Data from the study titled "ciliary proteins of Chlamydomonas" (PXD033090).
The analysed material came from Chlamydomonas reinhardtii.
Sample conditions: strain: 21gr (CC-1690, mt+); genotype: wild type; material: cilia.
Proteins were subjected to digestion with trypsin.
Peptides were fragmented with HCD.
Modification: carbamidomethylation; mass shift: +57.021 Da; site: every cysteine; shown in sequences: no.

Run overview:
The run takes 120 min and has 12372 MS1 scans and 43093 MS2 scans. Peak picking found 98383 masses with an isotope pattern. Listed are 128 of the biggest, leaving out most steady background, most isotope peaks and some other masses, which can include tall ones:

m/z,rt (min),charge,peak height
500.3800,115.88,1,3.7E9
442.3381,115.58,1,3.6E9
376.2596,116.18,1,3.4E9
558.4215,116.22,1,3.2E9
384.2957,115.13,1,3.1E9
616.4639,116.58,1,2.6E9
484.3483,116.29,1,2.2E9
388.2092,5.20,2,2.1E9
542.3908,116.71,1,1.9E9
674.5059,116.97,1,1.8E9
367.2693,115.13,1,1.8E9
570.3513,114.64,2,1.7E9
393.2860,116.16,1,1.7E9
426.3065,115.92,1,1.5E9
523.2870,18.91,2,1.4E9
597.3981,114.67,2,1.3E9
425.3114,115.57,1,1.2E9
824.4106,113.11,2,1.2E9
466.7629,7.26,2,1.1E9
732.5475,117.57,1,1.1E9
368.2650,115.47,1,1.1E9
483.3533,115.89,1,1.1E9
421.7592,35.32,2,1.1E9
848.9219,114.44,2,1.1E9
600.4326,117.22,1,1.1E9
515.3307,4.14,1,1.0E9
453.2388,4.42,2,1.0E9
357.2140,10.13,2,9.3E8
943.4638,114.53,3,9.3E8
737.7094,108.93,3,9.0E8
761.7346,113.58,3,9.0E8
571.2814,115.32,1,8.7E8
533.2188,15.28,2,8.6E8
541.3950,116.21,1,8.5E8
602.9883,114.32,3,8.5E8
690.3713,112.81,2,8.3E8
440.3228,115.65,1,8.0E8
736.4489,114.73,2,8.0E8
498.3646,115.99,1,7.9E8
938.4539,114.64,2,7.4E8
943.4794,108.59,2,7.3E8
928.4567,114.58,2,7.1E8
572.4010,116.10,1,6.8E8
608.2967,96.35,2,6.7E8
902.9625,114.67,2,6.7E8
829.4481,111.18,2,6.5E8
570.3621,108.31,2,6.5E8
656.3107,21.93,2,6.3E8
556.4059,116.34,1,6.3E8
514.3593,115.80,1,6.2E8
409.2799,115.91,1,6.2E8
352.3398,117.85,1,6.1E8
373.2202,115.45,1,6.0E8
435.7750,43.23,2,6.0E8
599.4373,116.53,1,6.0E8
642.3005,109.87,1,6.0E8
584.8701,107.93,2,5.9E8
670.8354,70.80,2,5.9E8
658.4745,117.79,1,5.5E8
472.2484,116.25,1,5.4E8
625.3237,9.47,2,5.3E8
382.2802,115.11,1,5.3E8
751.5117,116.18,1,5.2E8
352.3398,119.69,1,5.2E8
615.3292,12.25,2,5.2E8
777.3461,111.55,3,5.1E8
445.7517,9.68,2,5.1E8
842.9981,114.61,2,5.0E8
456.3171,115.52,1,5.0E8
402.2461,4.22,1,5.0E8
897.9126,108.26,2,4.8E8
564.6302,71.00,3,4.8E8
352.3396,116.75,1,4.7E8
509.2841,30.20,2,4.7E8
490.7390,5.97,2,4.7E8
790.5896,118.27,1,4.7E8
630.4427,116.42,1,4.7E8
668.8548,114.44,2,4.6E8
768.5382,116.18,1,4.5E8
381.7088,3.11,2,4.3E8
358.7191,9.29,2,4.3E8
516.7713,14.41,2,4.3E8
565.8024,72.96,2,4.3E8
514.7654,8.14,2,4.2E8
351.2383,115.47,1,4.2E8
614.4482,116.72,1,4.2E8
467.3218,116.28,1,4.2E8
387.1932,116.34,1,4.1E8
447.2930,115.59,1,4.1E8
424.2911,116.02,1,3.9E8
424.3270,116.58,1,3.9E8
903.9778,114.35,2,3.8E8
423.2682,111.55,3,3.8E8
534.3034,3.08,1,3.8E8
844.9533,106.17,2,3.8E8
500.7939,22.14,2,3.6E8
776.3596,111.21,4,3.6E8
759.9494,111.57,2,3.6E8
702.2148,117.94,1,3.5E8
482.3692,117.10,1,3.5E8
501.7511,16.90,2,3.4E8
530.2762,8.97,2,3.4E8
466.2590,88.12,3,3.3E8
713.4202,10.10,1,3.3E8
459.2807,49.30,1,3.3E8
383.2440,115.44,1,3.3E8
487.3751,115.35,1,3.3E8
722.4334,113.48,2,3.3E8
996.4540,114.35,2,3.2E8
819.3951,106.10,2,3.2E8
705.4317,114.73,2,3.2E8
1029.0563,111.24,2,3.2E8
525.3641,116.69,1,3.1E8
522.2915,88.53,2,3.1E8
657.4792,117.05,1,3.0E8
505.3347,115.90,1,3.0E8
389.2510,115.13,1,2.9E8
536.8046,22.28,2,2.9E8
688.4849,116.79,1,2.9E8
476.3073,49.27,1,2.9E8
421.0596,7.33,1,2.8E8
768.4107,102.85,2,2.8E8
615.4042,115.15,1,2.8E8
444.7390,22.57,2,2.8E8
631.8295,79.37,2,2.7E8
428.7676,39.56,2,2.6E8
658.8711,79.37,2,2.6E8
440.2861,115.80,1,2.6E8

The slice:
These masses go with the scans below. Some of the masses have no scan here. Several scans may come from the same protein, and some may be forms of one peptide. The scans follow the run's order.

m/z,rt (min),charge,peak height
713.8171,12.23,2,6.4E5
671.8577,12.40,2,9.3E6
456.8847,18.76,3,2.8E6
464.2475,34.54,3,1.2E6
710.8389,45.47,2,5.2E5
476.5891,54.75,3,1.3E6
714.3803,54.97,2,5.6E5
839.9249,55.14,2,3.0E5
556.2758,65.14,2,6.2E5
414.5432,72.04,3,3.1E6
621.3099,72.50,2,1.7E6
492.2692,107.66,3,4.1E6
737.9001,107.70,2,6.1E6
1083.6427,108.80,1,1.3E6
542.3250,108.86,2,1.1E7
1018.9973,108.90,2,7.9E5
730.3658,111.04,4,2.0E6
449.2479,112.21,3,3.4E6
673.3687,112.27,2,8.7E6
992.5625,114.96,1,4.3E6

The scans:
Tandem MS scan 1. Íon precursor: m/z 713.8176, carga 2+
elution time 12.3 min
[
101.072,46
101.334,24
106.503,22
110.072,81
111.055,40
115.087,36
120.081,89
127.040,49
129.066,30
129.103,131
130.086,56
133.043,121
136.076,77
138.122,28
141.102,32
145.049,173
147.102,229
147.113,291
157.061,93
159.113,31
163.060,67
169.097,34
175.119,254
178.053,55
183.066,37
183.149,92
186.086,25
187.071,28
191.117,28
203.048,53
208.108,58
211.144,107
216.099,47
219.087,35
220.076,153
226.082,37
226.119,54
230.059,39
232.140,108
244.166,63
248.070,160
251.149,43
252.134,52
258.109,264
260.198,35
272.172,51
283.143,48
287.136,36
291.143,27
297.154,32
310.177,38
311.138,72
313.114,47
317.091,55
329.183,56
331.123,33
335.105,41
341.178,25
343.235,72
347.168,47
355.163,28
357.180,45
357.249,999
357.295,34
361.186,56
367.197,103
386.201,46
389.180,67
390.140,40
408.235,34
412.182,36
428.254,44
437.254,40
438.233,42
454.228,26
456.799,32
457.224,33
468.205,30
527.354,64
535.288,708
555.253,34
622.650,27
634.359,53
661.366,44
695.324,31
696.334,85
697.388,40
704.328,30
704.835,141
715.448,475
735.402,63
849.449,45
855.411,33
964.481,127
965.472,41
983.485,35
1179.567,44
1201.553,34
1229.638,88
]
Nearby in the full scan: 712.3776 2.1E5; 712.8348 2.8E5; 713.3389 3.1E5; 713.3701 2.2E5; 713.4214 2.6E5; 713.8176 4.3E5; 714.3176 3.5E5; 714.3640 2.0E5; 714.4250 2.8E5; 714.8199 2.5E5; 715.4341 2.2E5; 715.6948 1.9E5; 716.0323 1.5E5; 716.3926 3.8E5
Match: CSSQDNTVPAGYK - near certain
From: Calcium-dependent protein kinase (CHLRE_19g750597v5, A0A2K3CND8)
Assignments: 101.072 immonium Q, 129.103 y1-H2O, 130.086 y1-NH3, 133.043 a1, 136.076 immonium Y, 147.113 y1, 220.076 a2, 226.119 int(PAG), 230.059 b2-H2O, 248.070 b2, 310.177 y2, 313.114 int(SQD-H2O), 317.091 b3-H2O, 331.123 int(SQD), 335.105 b3, 367.197 y3, 389.180 int(PAGY), 438.233 y4, 535.288 y5, 634.359 y6, 735.402 y7, 849.449 y8, 964.481 y9, 1179.567 y11

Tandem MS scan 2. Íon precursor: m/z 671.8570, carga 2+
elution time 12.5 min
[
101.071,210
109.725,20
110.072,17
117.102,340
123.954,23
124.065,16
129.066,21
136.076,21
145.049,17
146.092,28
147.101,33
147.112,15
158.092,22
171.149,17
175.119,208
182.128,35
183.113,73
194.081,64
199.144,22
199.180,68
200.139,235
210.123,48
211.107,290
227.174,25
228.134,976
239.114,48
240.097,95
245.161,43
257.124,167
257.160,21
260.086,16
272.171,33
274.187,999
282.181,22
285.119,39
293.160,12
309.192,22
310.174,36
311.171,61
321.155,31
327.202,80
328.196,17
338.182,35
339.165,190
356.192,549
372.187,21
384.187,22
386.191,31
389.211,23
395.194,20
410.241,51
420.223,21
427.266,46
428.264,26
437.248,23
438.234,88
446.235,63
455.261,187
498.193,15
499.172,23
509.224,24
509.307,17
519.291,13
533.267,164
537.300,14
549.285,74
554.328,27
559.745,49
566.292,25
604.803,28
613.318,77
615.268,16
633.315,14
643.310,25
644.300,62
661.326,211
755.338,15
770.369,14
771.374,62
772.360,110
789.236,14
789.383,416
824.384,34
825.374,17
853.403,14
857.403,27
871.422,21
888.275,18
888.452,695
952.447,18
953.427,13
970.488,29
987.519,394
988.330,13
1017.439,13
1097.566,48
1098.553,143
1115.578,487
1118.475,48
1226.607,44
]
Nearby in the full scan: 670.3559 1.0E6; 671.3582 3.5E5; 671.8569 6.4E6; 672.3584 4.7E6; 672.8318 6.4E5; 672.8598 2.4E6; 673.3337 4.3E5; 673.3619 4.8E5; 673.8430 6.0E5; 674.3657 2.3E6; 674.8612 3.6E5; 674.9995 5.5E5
Match: VQQVVQQSGDVR - near certain
From: Calcium-dependent protein kinase (CHLRE_19g750597v5, A0A2K3CND8)
Assignments: 101.071 immonium Q, 158.092 y1-NH3, 171.149 int(VV-CO), 175.119 y1, 199.144 int(VV), 200.139 a2, 210.123 b2-H2O, 211.107 b2-NH3, 228.134 b2, 257.124 int(QQ), 257.160 y2-NH3, 260.086 int(SGD), 274.187 y2, 327.202 int(QVV), 328.196 a3, 338.182 b3-H2O, 339.165 b3-NH3, 356.192 b3, 372.187 y3-NH3, 386.191 y7-H2O++, 389.211 y3, 395.194 y7++, 427.266 a4, 437.248 b4-H2O, 438.234 b4-NH3, 446.235 y4, 455.261 b4, 533.267 y5, 537.300 b5-NH3, 549.285 y10-H2O++, 554.328 b5, 613.318 y11-H2O++, 643.310 y6-H2O, 644.300 y6-NH3, 661.326 y6, 771.374 y7-H2O, 772.360 y7-NH3, 789.383 y7, 871.422 y8-NH3, 888.452 y8, 970.488 y9-NH3, 987.519 y9, 1097.566 y10-H2O, 1098.553 y10-NH3, 1115.578 y10, 1226.607 y11-NH3

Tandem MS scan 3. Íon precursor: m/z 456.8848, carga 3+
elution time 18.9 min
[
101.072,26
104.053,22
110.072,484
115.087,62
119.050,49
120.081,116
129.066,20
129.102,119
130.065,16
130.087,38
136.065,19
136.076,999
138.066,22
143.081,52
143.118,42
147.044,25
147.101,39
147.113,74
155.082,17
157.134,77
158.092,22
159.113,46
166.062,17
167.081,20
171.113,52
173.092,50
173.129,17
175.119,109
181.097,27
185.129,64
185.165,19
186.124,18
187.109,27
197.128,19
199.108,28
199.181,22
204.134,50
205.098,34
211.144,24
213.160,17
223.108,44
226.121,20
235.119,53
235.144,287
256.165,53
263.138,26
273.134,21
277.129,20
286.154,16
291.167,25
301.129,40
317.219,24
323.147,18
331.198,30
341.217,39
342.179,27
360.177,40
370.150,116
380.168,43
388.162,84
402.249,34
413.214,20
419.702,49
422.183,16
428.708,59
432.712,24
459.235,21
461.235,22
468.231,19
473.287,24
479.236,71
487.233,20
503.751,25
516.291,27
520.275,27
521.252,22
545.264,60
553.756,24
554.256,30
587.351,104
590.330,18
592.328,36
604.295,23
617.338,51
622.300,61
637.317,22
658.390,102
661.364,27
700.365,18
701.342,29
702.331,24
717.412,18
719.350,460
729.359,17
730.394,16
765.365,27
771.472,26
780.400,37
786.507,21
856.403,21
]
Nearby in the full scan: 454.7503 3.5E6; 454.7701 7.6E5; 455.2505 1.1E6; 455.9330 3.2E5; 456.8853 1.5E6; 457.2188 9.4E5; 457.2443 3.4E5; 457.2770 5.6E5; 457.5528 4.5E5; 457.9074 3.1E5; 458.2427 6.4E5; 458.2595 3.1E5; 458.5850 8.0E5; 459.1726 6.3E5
Match: YVSYHPTVSCR - near certain
From: PPM-type phosphatase domain-containing protein (CHLRE_08g358616v5, A0A2K3DGC8)
Assignments: 110.072 immonium H, 136.076 immonium Y, 158.092 y1-NH3, 159.113 int(VS-CO), 171.113 int(PT-CO), 175.119 y1, 181.097 int(PT-H2O), 187.109 int(VS), 199.108 int(PT), 235.119 int(HP), 235.144 a2, 263.138 b2, 273.134 int(YH-CO), 301.129 int(YH), 360.177 y6++, 370.150 int(SYH-H2O), 388.162 int(SYH), 419.702 y7-H2O++, 422.183 y3, 428.708 y7++, 487.233 int(VSYH), 521.252 y4, 553.756 y9++, 554.256 y9++ iso1, 604.295 y5-H2O, 622.300 y5, 701.342 y6-H2O, 702.331 y6-NH3, 719.350 y6, 856.403 y7

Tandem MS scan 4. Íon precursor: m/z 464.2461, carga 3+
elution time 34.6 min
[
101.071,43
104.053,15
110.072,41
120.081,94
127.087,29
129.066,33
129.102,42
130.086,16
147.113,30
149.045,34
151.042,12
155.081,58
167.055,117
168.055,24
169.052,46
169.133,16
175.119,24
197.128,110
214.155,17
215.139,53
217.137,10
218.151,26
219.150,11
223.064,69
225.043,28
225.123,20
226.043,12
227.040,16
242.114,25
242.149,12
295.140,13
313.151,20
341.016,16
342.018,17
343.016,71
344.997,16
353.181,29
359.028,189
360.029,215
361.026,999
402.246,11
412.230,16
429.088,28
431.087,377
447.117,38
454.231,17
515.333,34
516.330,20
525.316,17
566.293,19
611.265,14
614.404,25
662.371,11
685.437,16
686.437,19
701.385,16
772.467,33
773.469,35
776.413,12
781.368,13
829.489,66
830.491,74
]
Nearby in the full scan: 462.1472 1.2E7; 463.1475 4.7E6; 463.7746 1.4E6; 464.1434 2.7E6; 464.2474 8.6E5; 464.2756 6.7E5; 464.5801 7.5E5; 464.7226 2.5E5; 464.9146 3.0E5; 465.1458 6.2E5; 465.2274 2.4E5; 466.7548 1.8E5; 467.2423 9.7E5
Match: EIQIMNHLAGHK - very likely
From: Calcium-dependent protein kinase (CHLRE_19g750597v5, A0A2K3CND8)
Assignments: 101.071 immonium Q, 104.053 immonium M, 110.072 immonium H, 129.102 y1-H2O, 130.086 y1-NH3, 147.113 y1, 215.139 a2, 225.123 b2-H2O, 353.181 b3-H2O, 412.230 y4, 454.231 y8++, 525.316 y5, 566.293 y10-NH3++, 662.371 y6, 776.413 y7

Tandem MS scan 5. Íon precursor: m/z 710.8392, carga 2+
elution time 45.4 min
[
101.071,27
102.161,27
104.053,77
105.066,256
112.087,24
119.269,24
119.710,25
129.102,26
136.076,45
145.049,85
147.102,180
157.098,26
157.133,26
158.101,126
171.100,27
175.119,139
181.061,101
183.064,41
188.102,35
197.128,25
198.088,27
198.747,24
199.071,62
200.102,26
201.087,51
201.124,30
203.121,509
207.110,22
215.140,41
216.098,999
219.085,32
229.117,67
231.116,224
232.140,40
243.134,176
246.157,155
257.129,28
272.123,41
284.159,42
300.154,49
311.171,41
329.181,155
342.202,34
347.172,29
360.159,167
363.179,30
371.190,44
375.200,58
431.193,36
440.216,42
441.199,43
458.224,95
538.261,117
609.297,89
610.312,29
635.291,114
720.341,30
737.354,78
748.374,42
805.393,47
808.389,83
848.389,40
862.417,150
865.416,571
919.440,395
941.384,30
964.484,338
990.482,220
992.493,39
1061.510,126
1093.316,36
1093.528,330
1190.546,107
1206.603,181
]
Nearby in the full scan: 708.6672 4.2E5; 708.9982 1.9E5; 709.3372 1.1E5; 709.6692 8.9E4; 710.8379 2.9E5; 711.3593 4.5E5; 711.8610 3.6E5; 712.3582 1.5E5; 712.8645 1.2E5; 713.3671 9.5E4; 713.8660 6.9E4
Match: MVEAAGGGLGNTMGR - near certain
From: PPM-type phosphatase domain-containing protein (CHLRE_08g358616v5, A0A2K3DGC8)
Assignments: 104.053 immonium M, 112.087 immonium R-NH3, 175.119 y1, 200.102 int(AAG), 203.121 a2, 231.116 b2, 232.140 y2, 272.123 int(EAA), 300.154 int(VEA), 360.159 b3, 363.179 y3, 371.190 int(VEAA), 431.193 b4, 635.291 y6, 748.374 y7, 805.393 y8, 862.417 y9, 919.440 y10, 990.482 y11, 1061.510 y12, 1190.546 y13
Looks chimeric with: SQIEVGAQAYEAR, 2+, precursor 711.36. Ions: 216.098 b2, 246.157 y2, 329.181 b3, 375.200 y3, 458.224 b4, 538.261 y4, 609.297 y5, 737.354 y6, 808.389 y7, 865.416 y8, 964.484 y9, 1093.528 y10, 1206.603 y11

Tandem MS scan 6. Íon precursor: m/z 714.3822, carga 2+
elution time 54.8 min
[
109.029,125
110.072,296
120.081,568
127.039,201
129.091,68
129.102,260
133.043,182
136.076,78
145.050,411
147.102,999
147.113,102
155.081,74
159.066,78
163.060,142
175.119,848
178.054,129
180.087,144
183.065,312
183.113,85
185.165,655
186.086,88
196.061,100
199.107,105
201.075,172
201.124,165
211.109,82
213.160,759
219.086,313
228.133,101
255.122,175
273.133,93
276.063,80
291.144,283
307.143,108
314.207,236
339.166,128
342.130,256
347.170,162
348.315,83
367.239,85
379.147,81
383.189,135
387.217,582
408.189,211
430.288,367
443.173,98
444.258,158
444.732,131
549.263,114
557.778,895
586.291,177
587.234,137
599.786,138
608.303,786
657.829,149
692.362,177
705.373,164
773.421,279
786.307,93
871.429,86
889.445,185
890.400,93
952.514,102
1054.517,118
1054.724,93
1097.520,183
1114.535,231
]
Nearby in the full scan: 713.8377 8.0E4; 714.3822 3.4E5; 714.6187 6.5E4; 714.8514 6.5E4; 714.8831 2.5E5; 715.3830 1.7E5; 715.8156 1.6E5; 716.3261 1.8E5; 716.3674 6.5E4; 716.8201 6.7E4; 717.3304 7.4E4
Match: LVTPEDVEDVRR - near certain
From: Calcium-dependent protein kinase (CHLRE_19g750597v5, A0A2K3CND8)
Assignments: 175.119 y1, 183.113 int(VT-H2O), 185.165 a2, 199.107 int(TP), 201.124 int(VT), 213.160 b2, 314.207 b3, 342.130 int(PED), 387.217 y6++, 430.288 y3, 443.173 int(TPED), 444.732 y7++, 549.263 y9-NH3++, 557.778 y9++, 599.786 y10-NH3++, 608.303 y10++, 657.829 y11++, 705.373 precursor-H2O++, 773.421 y6, 871.429 y7-NH3, 1097.520 b10, 1114.535 y9

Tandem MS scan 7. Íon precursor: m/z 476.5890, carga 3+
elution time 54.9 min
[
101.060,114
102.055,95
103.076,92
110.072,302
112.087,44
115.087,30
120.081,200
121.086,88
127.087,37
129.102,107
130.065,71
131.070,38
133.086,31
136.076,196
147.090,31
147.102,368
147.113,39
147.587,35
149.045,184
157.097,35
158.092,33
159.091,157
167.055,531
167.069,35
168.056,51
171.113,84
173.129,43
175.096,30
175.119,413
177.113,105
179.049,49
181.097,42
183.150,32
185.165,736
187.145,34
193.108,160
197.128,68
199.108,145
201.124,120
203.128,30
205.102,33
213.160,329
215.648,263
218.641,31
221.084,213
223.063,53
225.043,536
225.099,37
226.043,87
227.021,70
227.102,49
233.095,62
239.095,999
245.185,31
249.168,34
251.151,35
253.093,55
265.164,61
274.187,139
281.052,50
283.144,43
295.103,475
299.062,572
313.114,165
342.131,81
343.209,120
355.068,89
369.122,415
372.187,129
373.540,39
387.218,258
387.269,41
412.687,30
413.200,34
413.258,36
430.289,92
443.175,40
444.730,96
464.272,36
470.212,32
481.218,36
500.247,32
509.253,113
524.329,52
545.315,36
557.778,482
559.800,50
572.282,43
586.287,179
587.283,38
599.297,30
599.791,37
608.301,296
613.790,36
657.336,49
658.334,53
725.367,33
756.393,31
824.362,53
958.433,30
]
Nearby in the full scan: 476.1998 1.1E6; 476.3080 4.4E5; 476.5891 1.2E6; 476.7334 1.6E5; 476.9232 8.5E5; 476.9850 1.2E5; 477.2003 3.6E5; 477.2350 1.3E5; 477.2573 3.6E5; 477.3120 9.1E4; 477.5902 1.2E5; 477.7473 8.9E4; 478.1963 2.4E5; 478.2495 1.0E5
The same neutral mass as scan 6, in a different charge state and at about the same time. The peaks in common include scan 6's b2, y1, y3, y6++, y7++, y9++ and y10++.
Match: LVTPEDVEDVRR - near certain
From: Calcium-dependent protein kinase (CHLRE_19g750597v5, A0A2K3CND8)
Assignments: 102.055 immonium E, 112.087 immonium R-NH3, 158.092 y1-NH3, 175.119 y1, 185.165 a2, 213.160 b2, 215.648 y3++, 342.131 int(PED), 372.187 y9+++, 387.218 y6++, 413.258 y3-NH3, 430.289 y3, 443.175 int(TPED), 444.730 y7++, 500.247 y8-H2O++, 509.253 y8++, 545.315 y4, 557.778 y9++, 599.297 y10-H2O++, 599.791 y10-NH3++, 608.301 y10++, 657.336 y5-NH3, 756.393 y6-NH3

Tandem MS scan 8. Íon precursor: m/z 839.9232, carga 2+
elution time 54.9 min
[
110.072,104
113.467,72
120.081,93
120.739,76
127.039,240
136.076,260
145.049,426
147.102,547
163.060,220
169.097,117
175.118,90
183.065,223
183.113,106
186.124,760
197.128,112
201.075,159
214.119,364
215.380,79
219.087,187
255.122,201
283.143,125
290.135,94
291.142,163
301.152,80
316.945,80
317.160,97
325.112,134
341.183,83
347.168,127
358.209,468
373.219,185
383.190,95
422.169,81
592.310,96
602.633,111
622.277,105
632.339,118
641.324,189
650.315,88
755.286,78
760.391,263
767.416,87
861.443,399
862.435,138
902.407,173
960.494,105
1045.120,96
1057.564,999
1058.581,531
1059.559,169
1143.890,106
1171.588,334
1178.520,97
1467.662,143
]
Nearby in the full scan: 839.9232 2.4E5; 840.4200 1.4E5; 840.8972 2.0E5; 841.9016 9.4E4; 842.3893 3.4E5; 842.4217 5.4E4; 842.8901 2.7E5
Match: LSSGYNPVTGAASTPTR - near certain
From: PPM-type phosphatase domain-containing protein (CHLRE_08g358616v5, A0A2K3DGC8)
Assignments: 136.076 immonium Y, 175.118 y1, 183.113 b2-H2O, 301.152 int(TGAA), 373.219 y3, 422.169 int(SGYN), 622.277 b6, 632.339 y6, 760.391 y8, 861.443 y9, 960.494 y10, 1057.564 y11, 1171.588 y12

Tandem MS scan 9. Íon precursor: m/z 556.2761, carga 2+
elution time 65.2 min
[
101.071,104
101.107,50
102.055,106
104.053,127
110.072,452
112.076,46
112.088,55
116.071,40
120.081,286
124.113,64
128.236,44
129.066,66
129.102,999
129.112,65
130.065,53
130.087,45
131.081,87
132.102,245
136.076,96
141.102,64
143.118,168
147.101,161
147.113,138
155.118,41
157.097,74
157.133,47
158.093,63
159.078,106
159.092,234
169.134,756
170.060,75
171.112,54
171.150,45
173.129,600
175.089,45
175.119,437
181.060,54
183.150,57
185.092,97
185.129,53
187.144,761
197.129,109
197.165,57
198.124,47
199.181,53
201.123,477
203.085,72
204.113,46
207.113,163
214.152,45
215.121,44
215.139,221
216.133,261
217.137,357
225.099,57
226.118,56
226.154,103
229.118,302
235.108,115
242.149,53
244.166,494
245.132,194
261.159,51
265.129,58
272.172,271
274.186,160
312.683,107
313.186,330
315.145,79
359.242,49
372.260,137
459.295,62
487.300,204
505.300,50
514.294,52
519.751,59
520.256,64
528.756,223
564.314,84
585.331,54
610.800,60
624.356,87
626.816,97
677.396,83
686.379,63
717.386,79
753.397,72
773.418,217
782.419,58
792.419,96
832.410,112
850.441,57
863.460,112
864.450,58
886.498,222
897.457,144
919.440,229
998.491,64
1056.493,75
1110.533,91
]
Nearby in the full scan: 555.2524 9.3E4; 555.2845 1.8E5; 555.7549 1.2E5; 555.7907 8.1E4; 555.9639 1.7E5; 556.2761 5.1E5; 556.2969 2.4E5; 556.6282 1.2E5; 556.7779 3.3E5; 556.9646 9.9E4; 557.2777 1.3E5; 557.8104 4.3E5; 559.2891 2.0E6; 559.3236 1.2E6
Match: unidentified

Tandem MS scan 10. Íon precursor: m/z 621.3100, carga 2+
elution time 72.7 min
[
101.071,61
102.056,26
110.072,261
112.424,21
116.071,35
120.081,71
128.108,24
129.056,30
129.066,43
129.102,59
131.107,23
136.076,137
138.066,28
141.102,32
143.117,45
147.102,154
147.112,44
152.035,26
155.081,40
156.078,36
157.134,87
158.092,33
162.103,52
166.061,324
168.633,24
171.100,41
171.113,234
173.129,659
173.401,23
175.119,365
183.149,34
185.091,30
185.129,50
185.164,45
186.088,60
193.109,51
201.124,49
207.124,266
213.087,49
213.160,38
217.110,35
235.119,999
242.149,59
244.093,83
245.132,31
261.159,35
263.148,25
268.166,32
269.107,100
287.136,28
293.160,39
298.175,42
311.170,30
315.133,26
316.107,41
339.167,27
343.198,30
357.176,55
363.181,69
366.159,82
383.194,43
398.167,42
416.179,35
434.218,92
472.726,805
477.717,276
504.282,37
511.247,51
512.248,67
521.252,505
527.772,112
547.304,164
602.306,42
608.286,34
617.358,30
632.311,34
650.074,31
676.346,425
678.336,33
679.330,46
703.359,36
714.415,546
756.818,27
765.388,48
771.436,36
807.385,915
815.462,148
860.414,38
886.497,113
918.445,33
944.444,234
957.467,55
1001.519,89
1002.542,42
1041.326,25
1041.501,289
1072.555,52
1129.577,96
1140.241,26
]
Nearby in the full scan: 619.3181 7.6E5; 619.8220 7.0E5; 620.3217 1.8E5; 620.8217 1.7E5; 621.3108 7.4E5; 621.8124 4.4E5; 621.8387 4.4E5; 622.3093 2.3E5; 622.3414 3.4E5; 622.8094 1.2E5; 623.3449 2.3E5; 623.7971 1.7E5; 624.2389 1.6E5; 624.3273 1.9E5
Match: SLPHMELAGMR - near certain
From: Calcium-dependent protein kinase (CHLRE_19g750597v5, A0A2K3CND8)
Assignments: 101.071 int(AG-CO), 102.056 immonium E, 110.072 immonium H, 129.066 int(AG), 157.134 int(LA-CO), 158.092 y1-NH3, 173.129 a2, 175.119 y1, 185.129 int(LA), 201.124 b2, 207.124 int(PH-CO), 235.119 int(PH), 269.107 int(HM), 298.175 b3, 363.181 y3, 366.159 int(PHM), 434.218 y4, 472.726 y8++, 512.248 y9-H2O++, 521.252 y9++, 547.304 y5, 608.286 int(PHMEL), 676.346 y6, 807.385 y7, 918.445 b9-H2O, 944.444 y8, 1041.501 y9
Looks chimeric with: LGADATPLTIDR, 2+, precursor 621.84. Ions: 171.113 b2, 242.149 b3, 357.176 b4, 617.358 y5, 714.415 y6, 815.462 y7, 886.497 y8

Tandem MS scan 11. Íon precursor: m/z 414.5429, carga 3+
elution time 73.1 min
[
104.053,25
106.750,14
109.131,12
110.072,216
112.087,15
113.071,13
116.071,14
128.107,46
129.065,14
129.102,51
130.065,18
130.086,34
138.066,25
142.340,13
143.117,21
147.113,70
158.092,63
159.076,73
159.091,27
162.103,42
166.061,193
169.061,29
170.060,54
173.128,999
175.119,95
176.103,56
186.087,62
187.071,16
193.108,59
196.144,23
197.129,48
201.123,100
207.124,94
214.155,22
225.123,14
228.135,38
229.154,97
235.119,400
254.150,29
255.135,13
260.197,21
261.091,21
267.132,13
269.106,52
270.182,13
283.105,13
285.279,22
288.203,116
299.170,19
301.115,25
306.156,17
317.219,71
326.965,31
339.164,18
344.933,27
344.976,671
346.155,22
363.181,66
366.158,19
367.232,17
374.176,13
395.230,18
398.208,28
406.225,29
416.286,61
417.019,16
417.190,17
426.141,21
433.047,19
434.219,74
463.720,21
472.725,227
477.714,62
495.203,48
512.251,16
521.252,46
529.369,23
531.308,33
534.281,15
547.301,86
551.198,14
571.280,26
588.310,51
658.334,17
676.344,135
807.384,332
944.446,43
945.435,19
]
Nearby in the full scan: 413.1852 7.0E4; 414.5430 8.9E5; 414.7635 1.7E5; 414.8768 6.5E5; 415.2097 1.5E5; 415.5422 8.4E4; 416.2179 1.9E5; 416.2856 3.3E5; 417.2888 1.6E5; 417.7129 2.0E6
The same neutral mass as scan 10, at another charge and at about the same time. Shared peaks include scan 10's y3, y4, y5, y6, y7, y8, y8++ and y9++.
Match: SLPHMELAGMR - near certain
From: Calcium-dependent protein kinase (CHLRE_19g750597v5, A0A2K3CND8)
Assignments: 104.053 immonium M, 110.072 immonium H, 112.087 immonium R-NH3, 129.065 int(AG), 158.092 y1-NH3, 173.128 a2, 175.119 y1, 201.123 b2, 207.124 int(PH-CO), 235.119 int(PH), 261.091 int(ME), 269.106 int(HM), 270.182 a3, 306.156 y2, 346.155 y3-NH3, 363.181 y3, 366.158 int(PHM), 374.176 int(MEL), 417.190 y4-NH3, 434.219 y4, 463.720 y8-H2O++, 472.725 y8++, 495.203 int(PHME), 512.251 y9-H2O++, 521.252 y9++, 547.301 y5, 658.334 y6-H2O, 676.344 y6, 807.384 y7, 944.446 y8

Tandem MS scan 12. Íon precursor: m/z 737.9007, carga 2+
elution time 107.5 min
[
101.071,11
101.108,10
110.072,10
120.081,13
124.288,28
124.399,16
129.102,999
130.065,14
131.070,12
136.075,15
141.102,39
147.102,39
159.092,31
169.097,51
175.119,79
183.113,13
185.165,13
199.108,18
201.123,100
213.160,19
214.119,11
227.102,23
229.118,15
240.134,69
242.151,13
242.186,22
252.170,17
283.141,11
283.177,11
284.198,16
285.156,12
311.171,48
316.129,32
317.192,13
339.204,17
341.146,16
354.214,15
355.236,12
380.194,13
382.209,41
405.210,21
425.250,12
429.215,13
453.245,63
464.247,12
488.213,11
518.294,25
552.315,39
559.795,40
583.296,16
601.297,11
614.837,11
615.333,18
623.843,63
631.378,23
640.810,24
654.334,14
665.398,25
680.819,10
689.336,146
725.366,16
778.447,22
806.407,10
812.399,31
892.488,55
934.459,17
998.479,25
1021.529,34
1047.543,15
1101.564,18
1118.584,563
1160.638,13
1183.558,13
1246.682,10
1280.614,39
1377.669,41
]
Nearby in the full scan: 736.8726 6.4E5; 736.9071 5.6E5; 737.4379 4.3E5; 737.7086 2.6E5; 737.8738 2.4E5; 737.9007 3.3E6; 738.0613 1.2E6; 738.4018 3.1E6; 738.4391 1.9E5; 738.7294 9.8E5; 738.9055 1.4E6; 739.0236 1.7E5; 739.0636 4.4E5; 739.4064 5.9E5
Match: DLKPENFLLTER - near certain
From: Calcium-dependent protein kinase (CHLRE_19g750597v5, A0A2K3CND8)
Assignments: 101.108 immonium K, 120.081 immonium F, 175.119 y1, 201.123 a2, 229.118 b2, 339.204 b3-H2O, 341.146 int(PEN), 405.210 y3, 488.213 int(PENF), 518.294 y4, 559.795 y9++, 601.297 int(PENFL), 614.837 y10-H2O++, 615.333 y10-NH3++, 623.843 y10++, 631.378 y5, 778.447 y6, 892.488 y7, 1021.529 y8, 1101.564 y9-NH3, 1118.584 y9, 1246.682 y10
Looks chimeric with: WELLQQVDTSTR, 2+, precursor 738.38. Ions: 316.129 b2, 429.215 b3, 464.247 y4, 934.459 y8, 1047.543 y9

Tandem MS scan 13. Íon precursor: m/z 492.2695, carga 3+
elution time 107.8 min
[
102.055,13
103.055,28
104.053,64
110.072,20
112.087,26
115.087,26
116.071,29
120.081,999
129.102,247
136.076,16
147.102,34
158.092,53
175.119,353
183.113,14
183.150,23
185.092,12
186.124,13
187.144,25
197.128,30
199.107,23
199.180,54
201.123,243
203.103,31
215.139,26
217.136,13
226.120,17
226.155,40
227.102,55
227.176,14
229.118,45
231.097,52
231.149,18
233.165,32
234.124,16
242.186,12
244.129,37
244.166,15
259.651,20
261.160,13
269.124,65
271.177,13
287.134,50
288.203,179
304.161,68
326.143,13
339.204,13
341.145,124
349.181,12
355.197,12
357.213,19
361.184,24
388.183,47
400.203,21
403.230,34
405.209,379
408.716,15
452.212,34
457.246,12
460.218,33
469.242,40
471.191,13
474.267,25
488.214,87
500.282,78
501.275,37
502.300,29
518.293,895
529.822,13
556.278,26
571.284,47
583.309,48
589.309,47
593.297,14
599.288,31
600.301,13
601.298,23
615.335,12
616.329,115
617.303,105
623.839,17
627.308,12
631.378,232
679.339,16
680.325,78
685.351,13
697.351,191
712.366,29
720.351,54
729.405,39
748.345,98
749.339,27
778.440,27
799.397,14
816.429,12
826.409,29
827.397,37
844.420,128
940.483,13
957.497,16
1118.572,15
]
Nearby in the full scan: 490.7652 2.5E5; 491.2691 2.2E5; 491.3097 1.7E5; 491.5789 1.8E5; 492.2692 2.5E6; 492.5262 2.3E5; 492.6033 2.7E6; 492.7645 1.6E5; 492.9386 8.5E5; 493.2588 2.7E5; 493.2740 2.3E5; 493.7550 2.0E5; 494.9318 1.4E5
Same neutral mass as scan 12, at another charge and at about the same time. Shared peaks include scan 12's b2, y1, y3, y4, y5, y6 and y10++.
Match: DLKPENFLLTER - near certain
From: Calcium-dependent protein kinase (CHLRE_19g750597v5, A0A2K3CND8)
Assignments: 102.055 immonium E, 112.087 immonium R-NH3, 120.081 immonium F, 158.092 y1-NH3, 175.119 y1, 187.144 int(LT-CO), 197.128 int(LT-H2O), 199.107 int(PE-CO), 199.180 int(LL-CO), 201.123 a2, 203.103 int(TE-CO), 215.139 int(LT), 226.155 int(KP), 227.102 int(PE), 227.176 int(LL), 229.118 b2, 231.097 int(TE), 233.165 int(FL-CO), 242.186 int(LK), 259.651 y4++, 261.160 int(FL), 287.134 y2-NH3, 304.161 y2, 339.204 b3-H2O, 341.145 int(PEN), 349.181 b6++, 355.197 int(KPE), 357.213 b3, 388.183 y3-NH3, 405.209 y3, 469.242 int(KPEN), 488.214 int(PENF), 500.282 y4-H2O, 518.293 y4, 583.309 b5, 601.298 int(PENFL), 615.335 y10-NH3++, 623.839 y10++, 631.378 y5, 679.339 b6-H2O, 680.325 b6-NH3, 697.351 b6, 778.440 y6, 816.429 a7, 826.409 b7-H2O, 827.397 b7-NH3, 844.420 b7, 940.483 b8-NH3, 957.497 b8
Looks chimeric with: ERPSFMINVDLR, 3+, precursor 492.93. Ions: 288.203 y2, 403.230 y3, 502.300 y4, 617.303 b5, 748.345 b6

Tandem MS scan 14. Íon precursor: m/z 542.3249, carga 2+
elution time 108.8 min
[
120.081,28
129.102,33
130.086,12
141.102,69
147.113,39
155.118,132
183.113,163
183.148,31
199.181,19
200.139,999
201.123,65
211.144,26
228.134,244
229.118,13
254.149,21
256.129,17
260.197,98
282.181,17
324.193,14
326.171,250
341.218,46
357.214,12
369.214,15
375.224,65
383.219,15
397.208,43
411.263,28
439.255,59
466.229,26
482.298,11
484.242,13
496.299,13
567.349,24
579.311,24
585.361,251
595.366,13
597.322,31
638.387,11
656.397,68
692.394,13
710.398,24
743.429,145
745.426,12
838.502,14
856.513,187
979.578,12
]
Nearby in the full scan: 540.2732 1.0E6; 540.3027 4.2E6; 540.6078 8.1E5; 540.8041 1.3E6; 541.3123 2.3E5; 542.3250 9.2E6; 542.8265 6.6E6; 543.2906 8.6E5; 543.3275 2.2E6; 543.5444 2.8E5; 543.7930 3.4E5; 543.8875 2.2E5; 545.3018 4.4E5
Match: NILSAPLDLK - near certain
From: Calcium-dependent protein kinase (CHLRE_19g750597v5, A0A2K3CND8)
Assignments: 129.102 y1-H2O, 130.086 y1-NH3, 147.113 y1, 183.113 int(LS-H2O), 183.148 int(PL-CO), 200.139 a2, 201.123 int(LS), 211.144 int(PL), 228.134 b2, 229.118 int(LD), 256.129 int(SAP), 260.197 y2, 282.181 int(APL), 324.193 b3-NH3, 326.171 int(PLD), 341.218 b3, 357.214 y3-H2O, 369.214 int(LSAP), 375.224 y3, 397.208 int(APLD), 439.255 int(PLDL), 567.349 y5-H2O, 579.311 b6-NH3, 585.361 y5, 638.387 y6-H2O, 656.397 y6, 692.394 b7-NH3, 743.429 y7, 838.502 y8-H2O, 856.513 y8

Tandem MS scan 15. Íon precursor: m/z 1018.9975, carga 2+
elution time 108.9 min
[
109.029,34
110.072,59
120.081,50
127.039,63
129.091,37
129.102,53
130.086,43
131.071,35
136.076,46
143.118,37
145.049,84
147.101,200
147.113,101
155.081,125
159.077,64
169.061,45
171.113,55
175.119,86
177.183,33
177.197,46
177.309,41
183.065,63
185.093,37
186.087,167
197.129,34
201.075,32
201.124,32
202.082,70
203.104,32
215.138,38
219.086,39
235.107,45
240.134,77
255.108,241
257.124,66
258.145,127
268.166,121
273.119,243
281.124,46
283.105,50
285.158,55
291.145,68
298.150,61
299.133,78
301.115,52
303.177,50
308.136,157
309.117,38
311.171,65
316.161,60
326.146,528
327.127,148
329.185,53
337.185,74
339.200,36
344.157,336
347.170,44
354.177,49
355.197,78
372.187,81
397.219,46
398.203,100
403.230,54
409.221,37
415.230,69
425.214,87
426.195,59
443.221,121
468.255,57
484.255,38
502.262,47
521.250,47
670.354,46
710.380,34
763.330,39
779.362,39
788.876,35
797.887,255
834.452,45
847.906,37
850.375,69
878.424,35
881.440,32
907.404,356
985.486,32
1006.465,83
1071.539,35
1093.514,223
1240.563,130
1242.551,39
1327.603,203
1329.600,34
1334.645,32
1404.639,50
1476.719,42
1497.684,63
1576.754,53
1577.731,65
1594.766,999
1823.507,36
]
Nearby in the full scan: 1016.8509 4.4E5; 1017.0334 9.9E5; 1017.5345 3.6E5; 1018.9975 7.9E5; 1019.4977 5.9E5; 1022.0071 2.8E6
Match: ANSAVPGLSFSVGSNQSMGAR - near certain
From: PPM-type phosphatase domain-containing protein (CHLRE_08g358616v5, A0A2K3DGC8)
Assignments: 120.081 immonium F, 143.118 int(AV-CO), 155.081 int(PG), 159.077 int(SA), 169.061 b2-NH3, 171.113 int(AV), 175.119 y1, 186.087 b2, 197.129 int(VP), 201.124 int(LS), 202.082 int(NS), 235.107 int(SF), 240.134 int(SAV-H2O), 255.108 b3-H2O, 258.145 int(SAV), 268.166 int(AVP), 273.119 b3, 303.177 y3, 316.161 a4, 326.146 b4-H2O, 327.127 b4-NH3, 344.157 b4, 355.197 int(SAVP), 372.187 int(NSAV), 415.230 a5, 425.214 b5-H2O, 426.195 b5-NH3, 443.221 b5, 502.262 int(PGLSF), 521.250 y5, 710.380 b8, 788.876 y16-H2O++, 797.887 y16++, 850.375 y8, 907.404 y9, 1006.465 y10, 1093.514 y11, 1240.563 y12, 1327.603 y13, 1497.684 y15, 1576.754 y16-H2O, 1577.731 y16-NH3, 1594.766 y16

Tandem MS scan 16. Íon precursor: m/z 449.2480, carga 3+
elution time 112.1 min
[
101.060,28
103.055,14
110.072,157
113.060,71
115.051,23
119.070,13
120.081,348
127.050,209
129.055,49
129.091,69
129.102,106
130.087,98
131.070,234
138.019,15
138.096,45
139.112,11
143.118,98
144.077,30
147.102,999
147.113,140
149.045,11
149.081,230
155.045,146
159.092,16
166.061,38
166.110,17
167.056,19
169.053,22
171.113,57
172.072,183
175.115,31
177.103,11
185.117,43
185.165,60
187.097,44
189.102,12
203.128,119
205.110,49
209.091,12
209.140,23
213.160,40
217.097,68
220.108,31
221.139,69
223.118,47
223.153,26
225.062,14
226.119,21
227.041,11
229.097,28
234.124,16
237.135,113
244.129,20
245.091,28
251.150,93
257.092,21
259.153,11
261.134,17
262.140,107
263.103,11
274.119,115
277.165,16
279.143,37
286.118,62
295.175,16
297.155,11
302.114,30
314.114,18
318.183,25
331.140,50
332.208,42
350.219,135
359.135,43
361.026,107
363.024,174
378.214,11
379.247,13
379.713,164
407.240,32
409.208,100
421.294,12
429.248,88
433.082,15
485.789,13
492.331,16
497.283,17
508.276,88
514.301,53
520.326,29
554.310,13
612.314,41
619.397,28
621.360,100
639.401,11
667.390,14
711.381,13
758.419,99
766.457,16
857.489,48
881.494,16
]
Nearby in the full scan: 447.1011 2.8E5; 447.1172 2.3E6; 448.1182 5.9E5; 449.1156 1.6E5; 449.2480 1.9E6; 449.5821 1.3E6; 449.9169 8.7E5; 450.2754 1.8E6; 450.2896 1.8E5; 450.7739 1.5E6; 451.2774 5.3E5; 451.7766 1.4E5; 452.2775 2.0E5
Match: GNFGIVHLVFDK - near certain
From: Calcium-dependent protein kinase (CHLRE_19g750597v5, A0A2K3CND8)
Assignments: 110.072 immonium H, 120.081 immonium F, 129.102 y1-H2O, 130.087 y1-NH3, 144.077 a2, 147.113 y1, 155.045 b2-NH3, 172.072 b2, 205.110 y3++, 244.129 y2-H2O, 262.140 y2, 302.114 b3-NH3, 318.183 int(FGI), 350.219 int(IVH), 359.135 b4-NH3, 379.713 y6++, 407.240 int(GIVH), 409.208 y3, 429.248 y7++, 485.789 y8++, 497.283 int(HLVF), 508.276 y4, 514.301 y9++, 621.360 y5, 758.419 y6, 857.489 y7

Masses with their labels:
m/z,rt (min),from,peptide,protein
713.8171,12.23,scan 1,CSSQDNTVPAGYK,Calcium-dependent protein kinase (A0A2K3CND8)
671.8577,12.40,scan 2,VQQVVQQSGDVR,Calcium-dependent protein kinase (A0A2K3CND8)
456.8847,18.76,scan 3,YVSYHPTVSCR,PPM-type phosphatase domain-containing protein (A0A2K3DGC8)
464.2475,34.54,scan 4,EIQIMNHLAGHK,Calcium-dependent protein kinase (A0A2K3CND8)
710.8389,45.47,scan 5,MVEAAGGGLGNTMGR,PPM-type phosphatase domain-containing protein (A0A2K3DGC8)
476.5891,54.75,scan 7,LVTPEDVEDVRR,Calcium-dependent protein kinase (A0A2K3CND8)
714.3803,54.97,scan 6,LVTPEDVEDVRR,Calcium-dependent protein kinase (A0A2K3CND8)
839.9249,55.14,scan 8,LSSGYNPVTGAASTPTR,PPM-type phosphatase domain-containing protein (A0A2K3DGC8)
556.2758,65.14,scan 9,unknown,-
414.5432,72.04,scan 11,SLPHMELAGMR,Calcium-dependent protein kinase (A0A2K3CND8)
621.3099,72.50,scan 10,SLPHMELAGMR,Calcium-dependent protein kinase (A0A2K3CND8)
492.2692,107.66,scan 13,DLKPENFLLTER,Calcium-dependent protein kinase (A0A2K3CND8)
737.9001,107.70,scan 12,DLKPENFLLTER,Calcium-dependent protein kinase (A0A2K3CND8)
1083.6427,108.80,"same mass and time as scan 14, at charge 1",NILSAPLDLK,Calcium-dependent protein kinase (A0A2K3CND8)
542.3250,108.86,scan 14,NILSAPLDLK,Calcium-dependent protein kinase (A0A2K3CND8)
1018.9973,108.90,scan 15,ANSAVPGLSFSVGSNQSMGAR,PPM-type phosphatase domain-containing protein (A0A2K3DGC8)
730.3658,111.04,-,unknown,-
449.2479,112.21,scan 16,GNFGIVHLVFDK,Calcium-dependent protein kinase (A0A2K3CND8)
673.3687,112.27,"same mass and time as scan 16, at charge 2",GNFGIVHLVFDK,Calcium-dependent protein kinase (A0A2K3CND8)
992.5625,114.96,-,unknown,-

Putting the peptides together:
- Scans 1, 2, 4, 6, 7, 10, 11, 12, 13, 14 and 16: 8 peptides of Calcium-dependent protein kinase (CHLRE_19g750597v5, A0A2K3CND8). These scans cover residues 4-16, 20-31, 43-54, 70-93, 158-169, 245-254 and 331-341 of its 541 residues.
- Scans 3, 5, 8 and 15: 4 peptides of PPM-type phosphatase domain-containing protein (CHLRE_08g358616v5, A0A2K3DGC8). These scans cover residues 345-361, 382-396, 476-496 and 691-701 of its 776 residues.